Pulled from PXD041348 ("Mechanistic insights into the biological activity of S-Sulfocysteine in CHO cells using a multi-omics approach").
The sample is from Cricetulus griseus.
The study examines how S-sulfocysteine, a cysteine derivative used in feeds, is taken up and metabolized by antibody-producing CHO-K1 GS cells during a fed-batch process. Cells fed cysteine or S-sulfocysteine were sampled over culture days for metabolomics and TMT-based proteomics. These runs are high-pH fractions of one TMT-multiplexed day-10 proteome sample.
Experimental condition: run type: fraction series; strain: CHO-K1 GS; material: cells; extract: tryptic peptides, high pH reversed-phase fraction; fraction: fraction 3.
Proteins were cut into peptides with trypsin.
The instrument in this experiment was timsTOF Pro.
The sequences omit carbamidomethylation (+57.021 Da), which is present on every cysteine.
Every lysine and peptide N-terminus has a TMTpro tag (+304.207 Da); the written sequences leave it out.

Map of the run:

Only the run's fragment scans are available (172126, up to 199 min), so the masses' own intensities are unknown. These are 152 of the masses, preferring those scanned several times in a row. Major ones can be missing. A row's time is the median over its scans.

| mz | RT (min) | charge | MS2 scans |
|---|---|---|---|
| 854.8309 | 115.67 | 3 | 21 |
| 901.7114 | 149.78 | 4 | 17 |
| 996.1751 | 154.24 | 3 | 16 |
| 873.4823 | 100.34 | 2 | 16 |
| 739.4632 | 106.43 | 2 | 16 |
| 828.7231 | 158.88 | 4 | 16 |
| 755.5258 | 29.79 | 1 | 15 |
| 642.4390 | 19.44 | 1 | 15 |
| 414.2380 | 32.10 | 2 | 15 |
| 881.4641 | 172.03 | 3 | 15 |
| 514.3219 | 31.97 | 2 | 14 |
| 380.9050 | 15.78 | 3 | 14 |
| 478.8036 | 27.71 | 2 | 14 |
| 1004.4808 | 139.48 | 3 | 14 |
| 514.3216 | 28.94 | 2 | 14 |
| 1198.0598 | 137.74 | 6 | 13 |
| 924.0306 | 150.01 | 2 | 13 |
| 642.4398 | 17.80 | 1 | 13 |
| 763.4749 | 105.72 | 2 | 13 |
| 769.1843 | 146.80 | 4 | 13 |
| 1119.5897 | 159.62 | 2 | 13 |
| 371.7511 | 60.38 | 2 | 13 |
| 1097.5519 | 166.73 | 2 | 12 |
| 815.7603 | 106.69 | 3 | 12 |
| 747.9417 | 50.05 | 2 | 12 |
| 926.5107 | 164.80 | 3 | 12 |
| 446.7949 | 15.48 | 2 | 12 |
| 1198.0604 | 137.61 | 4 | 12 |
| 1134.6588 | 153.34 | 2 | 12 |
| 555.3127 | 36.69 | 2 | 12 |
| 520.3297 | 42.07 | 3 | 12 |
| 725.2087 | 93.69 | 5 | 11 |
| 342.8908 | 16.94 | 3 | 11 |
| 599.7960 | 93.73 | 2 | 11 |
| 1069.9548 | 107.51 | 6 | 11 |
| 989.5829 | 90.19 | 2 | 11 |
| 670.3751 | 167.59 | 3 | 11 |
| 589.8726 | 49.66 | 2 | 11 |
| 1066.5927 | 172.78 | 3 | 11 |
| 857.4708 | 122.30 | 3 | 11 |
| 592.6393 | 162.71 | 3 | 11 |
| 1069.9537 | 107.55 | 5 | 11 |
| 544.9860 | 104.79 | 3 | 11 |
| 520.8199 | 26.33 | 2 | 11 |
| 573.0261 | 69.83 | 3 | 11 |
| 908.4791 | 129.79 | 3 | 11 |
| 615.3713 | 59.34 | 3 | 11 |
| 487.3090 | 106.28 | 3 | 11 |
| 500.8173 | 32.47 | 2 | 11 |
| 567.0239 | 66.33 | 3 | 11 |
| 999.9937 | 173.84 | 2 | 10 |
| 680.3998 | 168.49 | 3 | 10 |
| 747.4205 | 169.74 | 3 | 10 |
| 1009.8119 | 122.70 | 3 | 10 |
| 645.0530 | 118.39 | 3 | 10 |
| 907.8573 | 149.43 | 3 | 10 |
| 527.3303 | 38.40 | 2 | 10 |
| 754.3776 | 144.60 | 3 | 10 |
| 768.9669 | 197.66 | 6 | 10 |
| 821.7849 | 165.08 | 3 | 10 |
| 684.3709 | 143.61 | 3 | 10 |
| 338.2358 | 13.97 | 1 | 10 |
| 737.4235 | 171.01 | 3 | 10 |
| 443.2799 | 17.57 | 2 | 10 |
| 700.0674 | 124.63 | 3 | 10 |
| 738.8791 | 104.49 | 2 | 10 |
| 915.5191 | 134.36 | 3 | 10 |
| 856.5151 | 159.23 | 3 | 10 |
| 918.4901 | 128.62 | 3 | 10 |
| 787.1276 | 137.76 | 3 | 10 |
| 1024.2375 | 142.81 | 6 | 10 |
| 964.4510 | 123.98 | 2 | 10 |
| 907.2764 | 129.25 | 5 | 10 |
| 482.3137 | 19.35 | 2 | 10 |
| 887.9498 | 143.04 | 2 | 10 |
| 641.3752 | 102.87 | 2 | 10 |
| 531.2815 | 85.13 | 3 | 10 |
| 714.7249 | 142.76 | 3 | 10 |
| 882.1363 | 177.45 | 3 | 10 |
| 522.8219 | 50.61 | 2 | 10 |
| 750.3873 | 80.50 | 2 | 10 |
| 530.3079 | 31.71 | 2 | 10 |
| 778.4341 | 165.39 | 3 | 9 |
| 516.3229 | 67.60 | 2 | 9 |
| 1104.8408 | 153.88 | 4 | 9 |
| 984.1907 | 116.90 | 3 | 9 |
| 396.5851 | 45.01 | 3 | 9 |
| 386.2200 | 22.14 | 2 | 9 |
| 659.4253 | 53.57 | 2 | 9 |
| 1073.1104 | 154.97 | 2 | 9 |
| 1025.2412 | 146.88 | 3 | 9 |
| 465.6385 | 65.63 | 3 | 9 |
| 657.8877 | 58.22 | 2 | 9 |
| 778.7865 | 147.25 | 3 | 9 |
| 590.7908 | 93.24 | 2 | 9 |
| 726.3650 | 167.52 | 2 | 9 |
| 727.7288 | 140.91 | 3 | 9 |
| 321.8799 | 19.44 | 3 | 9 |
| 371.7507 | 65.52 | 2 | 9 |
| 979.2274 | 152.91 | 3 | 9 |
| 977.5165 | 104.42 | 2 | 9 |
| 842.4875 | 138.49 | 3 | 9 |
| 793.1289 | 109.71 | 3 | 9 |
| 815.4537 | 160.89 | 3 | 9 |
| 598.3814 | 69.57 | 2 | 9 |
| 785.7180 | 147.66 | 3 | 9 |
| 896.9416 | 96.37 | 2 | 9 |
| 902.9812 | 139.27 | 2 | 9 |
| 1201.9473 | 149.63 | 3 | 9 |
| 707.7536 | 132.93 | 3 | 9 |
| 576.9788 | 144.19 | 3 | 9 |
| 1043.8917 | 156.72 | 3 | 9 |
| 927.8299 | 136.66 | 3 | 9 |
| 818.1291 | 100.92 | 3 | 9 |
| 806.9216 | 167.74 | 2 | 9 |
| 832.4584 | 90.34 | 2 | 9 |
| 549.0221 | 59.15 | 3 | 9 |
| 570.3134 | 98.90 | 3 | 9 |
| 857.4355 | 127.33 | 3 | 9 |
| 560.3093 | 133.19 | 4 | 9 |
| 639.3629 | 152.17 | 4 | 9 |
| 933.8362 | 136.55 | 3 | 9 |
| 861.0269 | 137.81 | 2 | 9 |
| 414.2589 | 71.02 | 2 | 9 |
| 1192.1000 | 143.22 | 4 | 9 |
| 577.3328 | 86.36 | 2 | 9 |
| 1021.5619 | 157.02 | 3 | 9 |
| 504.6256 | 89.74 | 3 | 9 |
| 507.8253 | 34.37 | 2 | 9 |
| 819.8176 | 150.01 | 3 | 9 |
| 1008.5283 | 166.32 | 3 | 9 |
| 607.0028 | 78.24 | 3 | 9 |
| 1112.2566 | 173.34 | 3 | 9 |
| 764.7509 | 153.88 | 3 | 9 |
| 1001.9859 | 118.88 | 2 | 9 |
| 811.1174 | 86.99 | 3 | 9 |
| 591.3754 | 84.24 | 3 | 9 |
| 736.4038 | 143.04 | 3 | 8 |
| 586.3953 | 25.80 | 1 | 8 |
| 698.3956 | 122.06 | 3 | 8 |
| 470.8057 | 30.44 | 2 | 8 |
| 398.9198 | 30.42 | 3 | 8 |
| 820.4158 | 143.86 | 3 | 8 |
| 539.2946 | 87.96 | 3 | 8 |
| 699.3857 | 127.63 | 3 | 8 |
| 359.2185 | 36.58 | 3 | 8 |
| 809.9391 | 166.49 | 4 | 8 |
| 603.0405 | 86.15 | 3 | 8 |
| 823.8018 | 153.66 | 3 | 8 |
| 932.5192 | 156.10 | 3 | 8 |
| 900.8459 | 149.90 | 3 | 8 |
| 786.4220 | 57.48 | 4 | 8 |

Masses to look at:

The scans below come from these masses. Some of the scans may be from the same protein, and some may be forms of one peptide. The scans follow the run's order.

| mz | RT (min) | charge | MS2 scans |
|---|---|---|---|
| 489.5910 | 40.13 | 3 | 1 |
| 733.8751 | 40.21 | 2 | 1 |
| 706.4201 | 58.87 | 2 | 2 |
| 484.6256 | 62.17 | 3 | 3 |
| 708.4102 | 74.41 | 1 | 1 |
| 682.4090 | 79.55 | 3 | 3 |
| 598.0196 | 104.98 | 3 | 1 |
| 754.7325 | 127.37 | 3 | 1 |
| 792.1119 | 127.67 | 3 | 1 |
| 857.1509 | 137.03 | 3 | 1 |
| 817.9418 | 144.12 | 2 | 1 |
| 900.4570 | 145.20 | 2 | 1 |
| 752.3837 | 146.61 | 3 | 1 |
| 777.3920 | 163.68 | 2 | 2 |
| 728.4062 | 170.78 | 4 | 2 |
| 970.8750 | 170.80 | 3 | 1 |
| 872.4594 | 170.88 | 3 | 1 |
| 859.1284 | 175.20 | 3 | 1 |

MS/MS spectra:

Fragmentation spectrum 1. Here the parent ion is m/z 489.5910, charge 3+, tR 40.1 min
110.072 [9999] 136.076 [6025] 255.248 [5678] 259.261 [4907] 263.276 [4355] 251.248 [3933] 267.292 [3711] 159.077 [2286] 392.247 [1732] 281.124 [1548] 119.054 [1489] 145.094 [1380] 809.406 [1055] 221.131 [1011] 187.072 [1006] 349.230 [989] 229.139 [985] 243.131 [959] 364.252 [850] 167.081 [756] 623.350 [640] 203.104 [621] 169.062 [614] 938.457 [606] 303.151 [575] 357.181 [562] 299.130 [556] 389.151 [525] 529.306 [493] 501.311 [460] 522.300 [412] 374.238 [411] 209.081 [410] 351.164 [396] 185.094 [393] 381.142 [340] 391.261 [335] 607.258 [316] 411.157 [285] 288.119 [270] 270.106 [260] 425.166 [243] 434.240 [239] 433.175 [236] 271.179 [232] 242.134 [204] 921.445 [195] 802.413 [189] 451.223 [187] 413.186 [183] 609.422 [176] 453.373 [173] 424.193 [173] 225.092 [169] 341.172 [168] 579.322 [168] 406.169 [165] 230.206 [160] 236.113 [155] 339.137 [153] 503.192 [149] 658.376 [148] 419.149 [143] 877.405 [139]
What each peak is:
522.30 → y4
623.35 → y5
809.41 → y7
938.46 → y8
392.25 → b1
529.31 → b2
271.18 → y2-NH3
434.24 → y3-NH3
921.45 → y8-NH3
364.25 → a1
501.31 → a2
270.11 → internal GET-H2O
288.12 → internal GET
110.07 → H immonium
136.08 → Y immonium
Suggested sequence: SHEGETAYIR - confident

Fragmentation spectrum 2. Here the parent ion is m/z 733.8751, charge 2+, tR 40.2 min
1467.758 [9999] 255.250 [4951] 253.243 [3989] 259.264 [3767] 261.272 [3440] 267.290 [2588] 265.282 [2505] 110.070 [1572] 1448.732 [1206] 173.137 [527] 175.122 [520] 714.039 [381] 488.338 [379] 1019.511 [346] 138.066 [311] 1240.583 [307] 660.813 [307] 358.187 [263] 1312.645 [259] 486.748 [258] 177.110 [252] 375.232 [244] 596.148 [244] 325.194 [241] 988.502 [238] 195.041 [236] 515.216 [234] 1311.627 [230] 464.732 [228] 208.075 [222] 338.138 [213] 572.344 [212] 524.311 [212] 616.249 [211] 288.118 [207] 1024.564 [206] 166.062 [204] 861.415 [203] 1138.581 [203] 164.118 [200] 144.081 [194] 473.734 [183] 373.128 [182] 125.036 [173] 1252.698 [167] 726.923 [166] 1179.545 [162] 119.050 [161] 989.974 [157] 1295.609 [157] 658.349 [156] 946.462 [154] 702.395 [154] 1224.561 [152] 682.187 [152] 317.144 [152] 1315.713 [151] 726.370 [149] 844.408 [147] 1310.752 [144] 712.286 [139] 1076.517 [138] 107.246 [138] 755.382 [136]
What each peak is:
175.12 → y1
658.35 → b3
844.41 → b5
1179.55 → b8
110.07 → H immonium
Suggested sequence: SHEGETAYIR - fairly confident

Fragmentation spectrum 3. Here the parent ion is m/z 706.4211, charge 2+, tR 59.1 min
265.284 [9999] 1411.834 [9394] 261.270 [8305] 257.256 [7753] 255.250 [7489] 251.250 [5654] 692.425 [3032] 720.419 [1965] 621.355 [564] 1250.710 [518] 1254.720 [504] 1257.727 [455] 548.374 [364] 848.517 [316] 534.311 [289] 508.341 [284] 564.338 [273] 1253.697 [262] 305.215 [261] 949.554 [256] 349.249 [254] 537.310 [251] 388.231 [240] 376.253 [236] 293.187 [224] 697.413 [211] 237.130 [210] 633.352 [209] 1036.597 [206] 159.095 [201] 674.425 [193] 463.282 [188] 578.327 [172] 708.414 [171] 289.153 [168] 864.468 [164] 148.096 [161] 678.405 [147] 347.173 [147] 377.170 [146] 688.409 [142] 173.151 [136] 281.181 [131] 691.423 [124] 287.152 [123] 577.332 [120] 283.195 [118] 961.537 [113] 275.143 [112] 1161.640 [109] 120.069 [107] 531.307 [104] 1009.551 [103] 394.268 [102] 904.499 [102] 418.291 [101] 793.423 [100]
What each peak is:
508.34 → y2
692.43 → y4
848.52 → y6
949.55 → y7
1036.60 → y8
376.25 → b1
463.28 → b2
564.34 → b3
621.36 → b4
720.42 → b5
904.50 → b7
961.54 → b8
674.43 → y4-H2O
697.41 → parent-H2O²⁺
1411.83 → parent
305.22 → whole tag
Suggested sequence: ASTGVPSGK - fairly confident

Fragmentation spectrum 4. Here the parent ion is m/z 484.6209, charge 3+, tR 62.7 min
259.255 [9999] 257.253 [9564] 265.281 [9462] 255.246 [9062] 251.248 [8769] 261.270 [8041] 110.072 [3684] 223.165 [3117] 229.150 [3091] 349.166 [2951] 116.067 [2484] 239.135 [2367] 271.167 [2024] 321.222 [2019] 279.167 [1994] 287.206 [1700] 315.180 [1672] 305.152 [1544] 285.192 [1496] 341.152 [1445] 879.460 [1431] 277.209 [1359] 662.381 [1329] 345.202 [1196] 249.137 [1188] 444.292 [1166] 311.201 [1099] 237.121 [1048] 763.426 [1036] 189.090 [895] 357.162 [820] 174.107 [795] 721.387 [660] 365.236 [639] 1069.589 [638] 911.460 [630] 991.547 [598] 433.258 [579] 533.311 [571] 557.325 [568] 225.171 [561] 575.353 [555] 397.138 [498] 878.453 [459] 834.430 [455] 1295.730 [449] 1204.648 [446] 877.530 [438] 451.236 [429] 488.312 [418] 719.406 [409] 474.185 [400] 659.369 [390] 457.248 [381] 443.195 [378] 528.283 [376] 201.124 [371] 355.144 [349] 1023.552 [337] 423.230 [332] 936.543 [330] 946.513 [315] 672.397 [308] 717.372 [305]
What each peak is:
488.31 → y4
575.35 → y5
662.38 → y6
763.43 → y7
878.45 → y8
991.55 → y9
672.40 → b3-NH3
946.51 → b6-H2O
Suggested sequence: RIDTSSTVLR - fairly confident

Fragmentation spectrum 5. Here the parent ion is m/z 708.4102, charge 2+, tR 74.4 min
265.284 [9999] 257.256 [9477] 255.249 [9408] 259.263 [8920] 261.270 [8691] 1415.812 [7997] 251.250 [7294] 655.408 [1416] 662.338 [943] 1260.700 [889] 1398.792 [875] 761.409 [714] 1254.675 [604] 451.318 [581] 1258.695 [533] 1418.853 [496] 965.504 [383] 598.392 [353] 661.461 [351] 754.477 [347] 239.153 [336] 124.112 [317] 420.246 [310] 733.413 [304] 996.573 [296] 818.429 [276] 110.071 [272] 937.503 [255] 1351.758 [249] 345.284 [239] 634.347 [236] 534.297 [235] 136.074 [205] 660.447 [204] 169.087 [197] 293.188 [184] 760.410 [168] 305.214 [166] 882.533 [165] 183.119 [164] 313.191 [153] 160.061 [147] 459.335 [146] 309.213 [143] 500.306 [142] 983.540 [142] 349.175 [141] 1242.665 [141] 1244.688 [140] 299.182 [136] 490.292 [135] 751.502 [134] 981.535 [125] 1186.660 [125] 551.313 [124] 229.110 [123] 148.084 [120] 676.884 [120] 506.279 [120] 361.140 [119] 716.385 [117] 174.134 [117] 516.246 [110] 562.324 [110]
What each peak is:
451.32 → y1
598.39 → y2
655.41 → y3
754.48 → y4
882.53 → y5
996.57 → y6
662.34 → b3
761.41 → b4
818.43 → b5
965.50 → b6
634.35 → a3
733.41 → a4
937.50 → a6
1415.81 → parent
305.21 → whole tag
Suggested sequence: DNQVGFK - fairly confident

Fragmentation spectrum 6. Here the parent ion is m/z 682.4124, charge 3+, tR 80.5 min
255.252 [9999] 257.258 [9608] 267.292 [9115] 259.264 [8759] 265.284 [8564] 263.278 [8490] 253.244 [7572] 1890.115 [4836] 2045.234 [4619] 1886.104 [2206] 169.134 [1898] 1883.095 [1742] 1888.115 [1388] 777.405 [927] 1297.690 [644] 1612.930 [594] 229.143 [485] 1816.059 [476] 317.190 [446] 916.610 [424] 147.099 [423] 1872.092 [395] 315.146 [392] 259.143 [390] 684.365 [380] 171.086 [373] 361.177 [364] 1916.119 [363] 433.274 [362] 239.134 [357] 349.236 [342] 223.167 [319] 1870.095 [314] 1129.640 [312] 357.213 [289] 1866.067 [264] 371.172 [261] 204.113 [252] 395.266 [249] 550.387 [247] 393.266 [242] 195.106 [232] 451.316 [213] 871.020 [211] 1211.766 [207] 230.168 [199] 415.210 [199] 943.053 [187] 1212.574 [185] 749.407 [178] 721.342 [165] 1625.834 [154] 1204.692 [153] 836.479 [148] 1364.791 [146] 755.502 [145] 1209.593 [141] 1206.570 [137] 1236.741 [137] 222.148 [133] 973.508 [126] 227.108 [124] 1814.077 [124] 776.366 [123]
What each peak is:
451.32 → y1
550.39 → y2
916.61 → y6
433.27 → b1
777.41 → b4
973.51 → b6
1129.64 → b7
749.41 → a4
2045.23 → parent
Suggested sequence: QSEQPVRPVGLVK - fairly confident

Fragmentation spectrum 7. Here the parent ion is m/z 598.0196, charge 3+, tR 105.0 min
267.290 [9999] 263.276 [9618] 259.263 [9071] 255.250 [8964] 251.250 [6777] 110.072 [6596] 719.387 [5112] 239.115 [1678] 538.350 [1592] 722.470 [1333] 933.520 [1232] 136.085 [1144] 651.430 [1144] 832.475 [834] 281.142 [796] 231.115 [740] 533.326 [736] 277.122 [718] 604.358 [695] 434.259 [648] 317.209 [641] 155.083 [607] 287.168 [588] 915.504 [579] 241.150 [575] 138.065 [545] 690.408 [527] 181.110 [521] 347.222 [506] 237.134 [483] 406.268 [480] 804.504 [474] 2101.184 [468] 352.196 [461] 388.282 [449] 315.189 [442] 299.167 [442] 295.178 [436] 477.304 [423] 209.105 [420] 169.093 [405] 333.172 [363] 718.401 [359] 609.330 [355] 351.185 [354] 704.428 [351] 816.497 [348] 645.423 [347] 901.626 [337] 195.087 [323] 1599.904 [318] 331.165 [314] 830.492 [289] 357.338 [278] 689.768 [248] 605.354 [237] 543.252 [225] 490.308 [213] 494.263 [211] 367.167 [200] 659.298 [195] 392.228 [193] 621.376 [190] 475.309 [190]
What each peak is:
538.35 → y2
651.43 → y3
722.47 → y4
434.26 → b1
533.33 → b2
604.36 → b3
719.39 → b4
832.48 → b5
933.52 → b6
915.50 → b6-H2O
406.27 → a1
352.20 → internal ITH
110.07 → H immonium
Suggested sequence: EVADITHALSK - confident

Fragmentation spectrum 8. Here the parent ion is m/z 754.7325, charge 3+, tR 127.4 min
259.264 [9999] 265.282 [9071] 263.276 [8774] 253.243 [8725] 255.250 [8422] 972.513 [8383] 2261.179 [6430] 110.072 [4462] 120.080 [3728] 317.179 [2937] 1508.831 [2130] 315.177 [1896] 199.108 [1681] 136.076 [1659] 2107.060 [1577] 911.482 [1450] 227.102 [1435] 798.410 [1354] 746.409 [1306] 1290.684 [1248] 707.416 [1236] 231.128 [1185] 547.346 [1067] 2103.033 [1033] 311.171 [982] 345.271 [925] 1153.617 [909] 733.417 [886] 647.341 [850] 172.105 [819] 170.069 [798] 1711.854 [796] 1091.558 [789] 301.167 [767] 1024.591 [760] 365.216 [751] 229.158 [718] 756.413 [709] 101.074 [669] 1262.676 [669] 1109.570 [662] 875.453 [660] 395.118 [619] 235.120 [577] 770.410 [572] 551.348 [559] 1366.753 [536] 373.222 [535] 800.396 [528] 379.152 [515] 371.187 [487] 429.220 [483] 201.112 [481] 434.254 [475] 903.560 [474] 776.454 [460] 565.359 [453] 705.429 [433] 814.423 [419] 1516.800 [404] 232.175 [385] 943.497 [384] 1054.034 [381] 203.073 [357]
What each peak is:
231.13 → y5²⁺
647.34 → y7
746.41 → y8
875.45 → y9
972.51 → y10
1109.57 → y11
1711.85 → y16
551.35 → b2
798.41 → b4
911.48 → b5
1024.59 → b6
1153.62 → b7
1290.68 → b8
1516.80 → b10
315.18 → y7-H2O²⁺
429.22 → y9-H2O²⁺
1091.56 → y11-H2O
110.07 → H immonium
120.08 → F immonium
Suggested sequence: FVSCLLEHPEVSVTGAGR - confident

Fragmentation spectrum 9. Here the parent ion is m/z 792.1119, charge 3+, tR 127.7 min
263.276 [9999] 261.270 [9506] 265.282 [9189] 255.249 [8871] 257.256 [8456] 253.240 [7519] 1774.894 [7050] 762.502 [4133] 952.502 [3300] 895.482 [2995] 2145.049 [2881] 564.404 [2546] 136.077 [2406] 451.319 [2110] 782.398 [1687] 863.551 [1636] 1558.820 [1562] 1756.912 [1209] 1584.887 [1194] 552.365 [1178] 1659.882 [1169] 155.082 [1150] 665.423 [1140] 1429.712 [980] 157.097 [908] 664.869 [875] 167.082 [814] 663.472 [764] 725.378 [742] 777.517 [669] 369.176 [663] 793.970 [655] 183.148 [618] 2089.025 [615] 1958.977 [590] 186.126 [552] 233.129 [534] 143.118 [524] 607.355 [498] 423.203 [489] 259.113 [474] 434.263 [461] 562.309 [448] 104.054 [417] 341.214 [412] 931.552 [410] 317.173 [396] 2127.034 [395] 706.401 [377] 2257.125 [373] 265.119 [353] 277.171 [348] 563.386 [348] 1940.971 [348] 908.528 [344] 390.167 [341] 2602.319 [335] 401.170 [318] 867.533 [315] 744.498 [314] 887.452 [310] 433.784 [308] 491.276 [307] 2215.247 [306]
What each peak is:
451.32 → y1
552.37 → y2
762.50 → y4
863.55 → y5
562.31 → b2
725.38 → b3
782.40 → b4
895.48 → b5
952.50 → b6
744.50 → y4-H2O
136.08 → Y immonium
Suggested sequence: EQYGLGPYEAVTPLTK - confident

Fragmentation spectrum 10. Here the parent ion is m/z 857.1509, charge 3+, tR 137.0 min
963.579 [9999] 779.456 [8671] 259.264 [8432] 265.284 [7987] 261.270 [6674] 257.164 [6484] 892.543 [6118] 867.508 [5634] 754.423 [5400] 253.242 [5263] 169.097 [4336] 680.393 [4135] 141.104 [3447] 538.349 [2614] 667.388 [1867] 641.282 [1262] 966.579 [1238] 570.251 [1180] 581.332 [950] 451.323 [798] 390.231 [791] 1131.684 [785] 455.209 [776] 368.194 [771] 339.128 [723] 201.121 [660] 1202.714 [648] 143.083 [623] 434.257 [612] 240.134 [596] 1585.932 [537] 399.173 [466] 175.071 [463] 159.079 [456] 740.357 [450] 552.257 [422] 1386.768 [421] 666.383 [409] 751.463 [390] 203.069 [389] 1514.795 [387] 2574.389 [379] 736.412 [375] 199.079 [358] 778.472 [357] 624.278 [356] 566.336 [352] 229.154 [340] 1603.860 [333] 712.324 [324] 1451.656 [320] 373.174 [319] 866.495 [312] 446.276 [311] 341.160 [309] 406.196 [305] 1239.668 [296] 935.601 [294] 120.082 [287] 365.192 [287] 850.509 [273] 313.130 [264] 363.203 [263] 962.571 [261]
What each peak is:
451.32 → y1
538.35 → y2
667.39 → y3
754.42 → y4
867.51 → y5
966.58 → y6
1239.67 → y9
434.26 → b1
581.33 → b2
680.39 → b3
779.46 → b4
892.54 → b5
963.58 → b6
1131.68 → b8
1202.71 → b9
1603.86 → b13
736.41 → y4-H2O
1514.80 → b12-H2O
751.46 → a4
169.10 → internal AP
201.12 → internal LS
240.13 → internal APA
368.19 → internal PAAQ
570.25 → internal PAAQSD
120.08 → F immonium
Suggested sequence: EFVVIAPAAQSDAVLSESK - confident

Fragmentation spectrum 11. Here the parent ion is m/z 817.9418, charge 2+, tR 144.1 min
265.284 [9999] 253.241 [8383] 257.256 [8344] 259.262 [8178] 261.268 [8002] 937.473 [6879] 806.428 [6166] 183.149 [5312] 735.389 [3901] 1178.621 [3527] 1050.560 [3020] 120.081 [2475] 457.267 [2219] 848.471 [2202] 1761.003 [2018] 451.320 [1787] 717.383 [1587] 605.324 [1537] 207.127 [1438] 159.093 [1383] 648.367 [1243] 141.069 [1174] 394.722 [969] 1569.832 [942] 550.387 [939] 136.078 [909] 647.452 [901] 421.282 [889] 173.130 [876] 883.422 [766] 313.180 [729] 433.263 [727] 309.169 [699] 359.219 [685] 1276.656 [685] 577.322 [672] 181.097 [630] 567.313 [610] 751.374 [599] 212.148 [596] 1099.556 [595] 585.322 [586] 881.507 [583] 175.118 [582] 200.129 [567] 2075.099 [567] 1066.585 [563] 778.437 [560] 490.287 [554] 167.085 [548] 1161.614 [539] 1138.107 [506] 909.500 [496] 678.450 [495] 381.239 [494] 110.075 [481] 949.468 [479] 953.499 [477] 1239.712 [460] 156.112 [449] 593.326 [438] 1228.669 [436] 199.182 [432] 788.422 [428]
What each peak is:
457.27 → y4
585.32 → y5
490.29 → b3
577.32 → b4
648.37 → b5
735.39 → b6
806.43 → b7
937.47 → b8
1050.56 → b9
1178.62 → b10
567.31 → y5-H2O
717.38 → b6-H2O
788.42 → b7-H2O
778.44 → a7
Suggested sequence: AGGSASAMLQPLLD - confident

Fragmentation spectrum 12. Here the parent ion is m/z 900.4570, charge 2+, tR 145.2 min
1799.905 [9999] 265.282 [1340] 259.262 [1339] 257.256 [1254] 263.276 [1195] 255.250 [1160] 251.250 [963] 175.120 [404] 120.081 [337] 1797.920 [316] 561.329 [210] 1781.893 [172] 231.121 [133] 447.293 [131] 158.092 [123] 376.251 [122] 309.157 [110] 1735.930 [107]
What each peak is:
175.12 → y1
376.25 → b1
447.29 → b2
561.33 → b3
158.09 → y1-NH3
1799.91 → parent
120.08 → F immonium
Suggested sequence: AANPGCFLEDFVR - fairly confident

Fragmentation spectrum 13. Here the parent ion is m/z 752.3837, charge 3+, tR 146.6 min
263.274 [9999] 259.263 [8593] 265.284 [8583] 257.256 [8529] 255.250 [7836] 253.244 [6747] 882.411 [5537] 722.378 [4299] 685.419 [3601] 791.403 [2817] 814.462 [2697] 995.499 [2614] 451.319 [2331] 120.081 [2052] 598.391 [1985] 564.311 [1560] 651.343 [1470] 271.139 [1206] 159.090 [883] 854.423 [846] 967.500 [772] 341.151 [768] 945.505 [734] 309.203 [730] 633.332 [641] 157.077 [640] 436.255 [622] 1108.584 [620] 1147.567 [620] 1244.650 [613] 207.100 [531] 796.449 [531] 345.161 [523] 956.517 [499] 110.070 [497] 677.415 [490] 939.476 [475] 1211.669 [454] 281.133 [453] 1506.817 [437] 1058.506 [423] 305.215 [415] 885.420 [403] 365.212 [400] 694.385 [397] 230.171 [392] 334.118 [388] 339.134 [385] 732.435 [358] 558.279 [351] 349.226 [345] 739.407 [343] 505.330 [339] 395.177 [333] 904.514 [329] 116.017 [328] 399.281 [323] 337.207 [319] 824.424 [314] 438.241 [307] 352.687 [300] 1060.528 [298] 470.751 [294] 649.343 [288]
What each peak is:
451.32 → y1
598.39 → y2
685.42 → y3
814.46 → y4
945.51 → y5
1060.53 → y6
1147.57 → y7
436.26 → b1
564.31 → b2
651.34 → b3
722.38 → b4
882.41 → b5
995.50 → b6
1108.58 → b7
796.45 → y4-H2O
633.33 → b3-H2O
694.39 → a4
854.42 → a5
967.50 → a6
345.16 → internal ACL
120.08 → F immonium
305.22 → whole tag
Suggested sequence: MQSACLLSDMESFK - confident

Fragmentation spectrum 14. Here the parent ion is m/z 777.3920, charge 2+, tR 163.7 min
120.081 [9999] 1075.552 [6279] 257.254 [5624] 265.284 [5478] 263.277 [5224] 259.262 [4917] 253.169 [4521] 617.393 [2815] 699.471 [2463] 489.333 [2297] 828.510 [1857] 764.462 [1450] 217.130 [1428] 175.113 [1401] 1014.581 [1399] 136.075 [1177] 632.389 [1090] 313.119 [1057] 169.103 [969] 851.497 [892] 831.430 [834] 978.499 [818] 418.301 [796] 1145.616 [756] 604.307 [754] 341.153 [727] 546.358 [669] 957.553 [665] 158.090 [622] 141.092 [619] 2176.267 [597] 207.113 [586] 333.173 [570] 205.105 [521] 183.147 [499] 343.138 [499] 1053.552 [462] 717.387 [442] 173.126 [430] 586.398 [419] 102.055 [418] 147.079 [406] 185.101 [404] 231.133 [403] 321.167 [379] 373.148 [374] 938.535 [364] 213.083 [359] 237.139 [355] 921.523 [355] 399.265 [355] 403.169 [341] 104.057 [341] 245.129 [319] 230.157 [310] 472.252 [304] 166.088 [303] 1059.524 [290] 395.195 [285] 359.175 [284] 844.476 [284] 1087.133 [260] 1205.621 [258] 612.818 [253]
What each peak is:
166.09 → y1
418.30 → b1
489.33 → b2
546.36 → b3
617.39 → b4
764.46 → b5
851.50 → b6
938.54 → b7
1053.55 → b8
120.08 → F immonium
Suggested sequence: LAGAFSSDTSFF - confident

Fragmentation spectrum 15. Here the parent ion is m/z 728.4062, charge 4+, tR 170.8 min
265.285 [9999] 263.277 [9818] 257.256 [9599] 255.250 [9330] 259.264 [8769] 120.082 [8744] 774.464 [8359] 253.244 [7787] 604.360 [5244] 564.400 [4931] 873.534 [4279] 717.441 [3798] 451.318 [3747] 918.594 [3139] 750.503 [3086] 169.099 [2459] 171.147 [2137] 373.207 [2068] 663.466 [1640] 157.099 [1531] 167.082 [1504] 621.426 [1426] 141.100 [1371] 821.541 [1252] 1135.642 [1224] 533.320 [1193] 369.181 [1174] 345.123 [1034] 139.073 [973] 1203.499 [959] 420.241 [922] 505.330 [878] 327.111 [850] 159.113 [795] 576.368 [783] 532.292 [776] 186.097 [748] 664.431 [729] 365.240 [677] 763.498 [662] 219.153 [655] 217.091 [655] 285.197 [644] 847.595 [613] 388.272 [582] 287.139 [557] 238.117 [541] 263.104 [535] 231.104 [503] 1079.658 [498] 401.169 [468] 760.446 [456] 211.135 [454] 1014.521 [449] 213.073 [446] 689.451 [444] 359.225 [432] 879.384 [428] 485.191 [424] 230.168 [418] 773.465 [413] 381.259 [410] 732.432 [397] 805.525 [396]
What each peak is:
451.32 → y1
564.40 → y2
663.47 → y3
750.50 → y4
821.54 → y5
918.59 → y6
420.24 → b1
533.32 → b2
604.36 → b3
717.44 → b4
774.46 → b5
873.53 → b6
1135.64 → b8
505.33 → a2
576.37 → a3
689.45 → a4
327.11 → internal PSC-H2O
345.12 → internal PSC
120.08 → F immonium
Suggested sequence: DIALGVFDVVVTDPSCPASVLK - confident

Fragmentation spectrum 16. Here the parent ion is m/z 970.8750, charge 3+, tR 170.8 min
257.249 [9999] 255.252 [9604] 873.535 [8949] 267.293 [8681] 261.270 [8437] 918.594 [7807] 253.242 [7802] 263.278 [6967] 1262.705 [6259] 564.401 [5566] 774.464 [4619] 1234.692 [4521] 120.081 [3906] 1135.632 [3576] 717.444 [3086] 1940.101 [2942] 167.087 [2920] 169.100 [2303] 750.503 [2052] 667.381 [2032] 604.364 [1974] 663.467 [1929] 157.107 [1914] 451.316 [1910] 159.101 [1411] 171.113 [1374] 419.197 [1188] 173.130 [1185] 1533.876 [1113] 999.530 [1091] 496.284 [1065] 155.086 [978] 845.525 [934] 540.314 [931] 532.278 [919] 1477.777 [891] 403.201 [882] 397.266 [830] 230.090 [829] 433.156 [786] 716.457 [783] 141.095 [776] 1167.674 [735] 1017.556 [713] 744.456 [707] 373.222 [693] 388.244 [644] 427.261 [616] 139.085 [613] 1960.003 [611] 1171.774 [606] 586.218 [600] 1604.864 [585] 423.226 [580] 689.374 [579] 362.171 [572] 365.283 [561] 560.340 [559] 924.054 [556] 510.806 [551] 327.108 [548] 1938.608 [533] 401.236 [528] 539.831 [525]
Same neutral mass as scan 15, at another charge and at about the same time. Recurring here: scan 15's b5, b6, b8, y1, y2, y3, y4 and y6.
What each peak is:
451.32 → y1
564.40 → y2
663.47 → y3
750.50 → y4
918.59 → y6
1262.71 → y9
689.37 → y10²⁺
604.36 → b3
717.44 → b4
774.46 → b5
873.54 → b6
1135.63 → b8
1234.69 → b9
1533.88 → b12
362.17 → internal VFD
120.08 → F immonium
Suggested sequence: DIALGVFDVVVTDPSCPASVLK - confident

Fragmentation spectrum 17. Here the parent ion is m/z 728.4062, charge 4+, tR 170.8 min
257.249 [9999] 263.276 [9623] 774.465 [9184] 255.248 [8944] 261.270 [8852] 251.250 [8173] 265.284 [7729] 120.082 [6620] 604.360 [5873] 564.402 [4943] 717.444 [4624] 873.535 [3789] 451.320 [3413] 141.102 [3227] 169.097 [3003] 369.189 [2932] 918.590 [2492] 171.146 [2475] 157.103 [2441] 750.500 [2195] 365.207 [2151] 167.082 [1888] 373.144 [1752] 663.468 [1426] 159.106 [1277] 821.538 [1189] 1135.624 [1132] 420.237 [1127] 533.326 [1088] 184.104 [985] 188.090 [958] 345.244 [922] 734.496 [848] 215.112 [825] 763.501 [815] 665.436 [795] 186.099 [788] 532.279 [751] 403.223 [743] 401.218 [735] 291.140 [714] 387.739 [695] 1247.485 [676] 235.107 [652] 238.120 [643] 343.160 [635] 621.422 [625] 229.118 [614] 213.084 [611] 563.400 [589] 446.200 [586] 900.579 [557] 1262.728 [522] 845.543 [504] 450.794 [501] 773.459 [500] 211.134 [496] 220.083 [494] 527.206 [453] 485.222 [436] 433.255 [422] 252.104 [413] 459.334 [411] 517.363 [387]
Same precursor as scan 15 and at about the same time. The peaks in common include that scan's b6, b8, y1, y2, y3, y4, y5 and y6.
What each peak is:
451.32 → y1
564.40 → y2
663.47 → y3
750.50 → y4
821.54 → y5
918.59 → y6
420.24 → b1
533.33 → b2
604.36 → b3
717.44 → b4
774.47 → b5
873.54 → b6
1135.62 → b8
900.58 → y6-H2O
450.79 → y6-H2O²⁺
845.54 → a6
120.08 → F immonium
Suggested sequence: DIALGVFDVVVTDPSCPASVLK - confident

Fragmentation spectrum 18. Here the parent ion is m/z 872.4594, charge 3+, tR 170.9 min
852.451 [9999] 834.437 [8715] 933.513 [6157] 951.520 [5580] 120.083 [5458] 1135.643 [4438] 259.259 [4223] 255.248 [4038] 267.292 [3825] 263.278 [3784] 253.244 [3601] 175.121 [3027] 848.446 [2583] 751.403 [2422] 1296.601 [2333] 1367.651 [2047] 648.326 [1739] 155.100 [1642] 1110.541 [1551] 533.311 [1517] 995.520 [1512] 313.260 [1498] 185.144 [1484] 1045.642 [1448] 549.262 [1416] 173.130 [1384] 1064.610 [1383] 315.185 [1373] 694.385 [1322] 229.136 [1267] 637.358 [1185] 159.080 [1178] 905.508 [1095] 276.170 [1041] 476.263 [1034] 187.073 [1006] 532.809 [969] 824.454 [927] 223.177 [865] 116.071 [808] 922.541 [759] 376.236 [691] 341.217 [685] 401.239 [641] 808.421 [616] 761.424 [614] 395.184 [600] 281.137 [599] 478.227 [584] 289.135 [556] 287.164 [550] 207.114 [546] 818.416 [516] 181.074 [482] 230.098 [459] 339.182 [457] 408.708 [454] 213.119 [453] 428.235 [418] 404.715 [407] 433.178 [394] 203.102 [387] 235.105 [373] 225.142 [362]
What each peak is:
175.12 → y1
276.17 → y2
478.23 → y4
549.26 → y5
648.33 → y6
761.42 → y7
848.45 → y8
995.52 → y9
1110.54 → y10
1296.60 → y12
1367.65 → y13
637.36 → b3
694.39 → b4
751.40 → b5
852.45 → b6
951.52 → b7
1064.61 → b8
1135.64 → b9
834.44 → b6-H2O
933.51 → b7-H2O
824.45 → a6
187.07 → internal GE
120.08 → F immonium
Suggested sequence: AFNGGTVLAIAGEDFSIVASDTR - confident

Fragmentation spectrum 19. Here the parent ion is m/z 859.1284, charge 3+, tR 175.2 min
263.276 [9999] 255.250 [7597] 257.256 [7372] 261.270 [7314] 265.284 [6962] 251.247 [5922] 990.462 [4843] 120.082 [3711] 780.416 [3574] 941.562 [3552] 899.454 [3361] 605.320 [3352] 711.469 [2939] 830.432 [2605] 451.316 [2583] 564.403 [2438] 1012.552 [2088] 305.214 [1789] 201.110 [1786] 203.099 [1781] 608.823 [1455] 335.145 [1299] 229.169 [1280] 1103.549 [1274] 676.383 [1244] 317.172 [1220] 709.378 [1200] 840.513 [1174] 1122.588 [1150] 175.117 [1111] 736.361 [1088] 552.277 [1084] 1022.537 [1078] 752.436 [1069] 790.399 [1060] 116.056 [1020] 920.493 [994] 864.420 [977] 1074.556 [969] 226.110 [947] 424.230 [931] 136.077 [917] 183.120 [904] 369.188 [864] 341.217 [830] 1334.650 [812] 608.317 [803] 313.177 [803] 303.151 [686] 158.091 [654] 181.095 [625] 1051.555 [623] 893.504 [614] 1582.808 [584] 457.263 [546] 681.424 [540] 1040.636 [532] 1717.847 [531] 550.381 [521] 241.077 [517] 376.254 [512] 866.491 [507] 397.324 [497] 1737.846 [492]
What each peak is:
451.32 → y1
564.40 → y2
711.47 → y3
840.51 → y4
941.56 → y5
1040.64 → y6
376.25 → b1
605.32 → b3
830.43 → b5
990.46 → b6
1103.55 → b7
1717.85 → b13-H2O
120.08 → F immonium
305.21 → whole tag
Suggested sequence: ADNPQCLLGDFVTEFLK - confident

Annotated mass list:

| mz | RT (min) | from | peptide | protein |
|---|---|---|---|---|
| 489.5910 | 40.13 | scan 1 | SHEGETAYIR | Serine/arginine-rich splicing factor 1 (A0A8C2L9D1) |
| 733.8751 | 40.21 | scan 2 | SHEGETAYIR | Serine/arginine-rich splicing factor 1 (A0A8C2L9D1) |
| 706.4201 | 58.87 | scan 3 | ASTGVPSGK | Tp53bp1 |
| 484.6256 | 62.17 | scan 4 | RIDTSSTVLR | Tp53bp1 |
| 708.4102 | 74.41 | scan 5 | DNQVGFK | Psmb1 |
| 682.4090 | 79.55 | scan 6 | QSEQPVRPVGLVK | Tp53bp1 |
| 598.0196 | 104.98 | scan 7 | EVADITHALSK | Rab3gap1 |
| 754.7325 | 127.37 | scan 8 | FVSCLLEHPEVSVTGAGR | Rab3gap1 |
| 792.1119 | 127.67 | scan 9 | EQYGLGPYEAVTPLTK | Tp53bp1 |
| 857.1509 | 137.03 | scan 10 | EFVVIAPAAQSDAVLSESK | Rab3gap1 |
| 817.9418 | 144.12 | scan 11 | AGGSASAMLQPLLD | Psmb1 |
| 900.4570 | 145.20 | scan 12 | AANPGCFLEDFVR | Rab3gap1 |
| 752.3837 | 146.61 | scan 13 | MQSACLLSDMESFK | Rab3gap1 |
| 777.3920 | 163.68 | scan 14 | LAGAFSSDTSFF | Rab3gap1 |
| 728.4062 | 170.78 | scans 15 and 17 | DIALGVFDVVVTDPSCPASVLK | Tp53bp1 |
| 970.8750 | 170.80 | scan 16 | DIALGVFDVVVTDPSCPASVLK | Tp53bp1 |
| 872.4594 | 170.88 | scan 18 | AFNGGTVLAIAGEDFSIVASDTR | Psmb1 |
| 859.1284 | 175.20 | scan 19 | ADNPQCLLGDFVTEFLK | Rab3gap1 |

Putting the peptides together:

- Scans 3, 4, 6, 9, 15, 16 and 17: 5 peptides of TP53-binding protein 1 (Tp53bp1, A0A9J7G6Z8). These scans cover residues 1089-1101, 1453-1462, 1602-1617, 1666-1674 and 1918-1939 of its 1979 residues.
- Scans 5, 11 and 18: 3 peptides of Proteasome subunit beta (Psmb1, A0A8C2LRC0). These scans cover residues 33-55 and 164-183 of its 240 residues.
- Scans 7, 8, 10, 12, 13, 14 and 19: 7 peptides of Rab3 GTPase-activating protein catalytic subunit (Rab3gap1, A0A8C2QMQ4). These scans cover residues 126-144, 317-333, 356-366, 674-700, 870-887 and 977-988 of its 988 residues.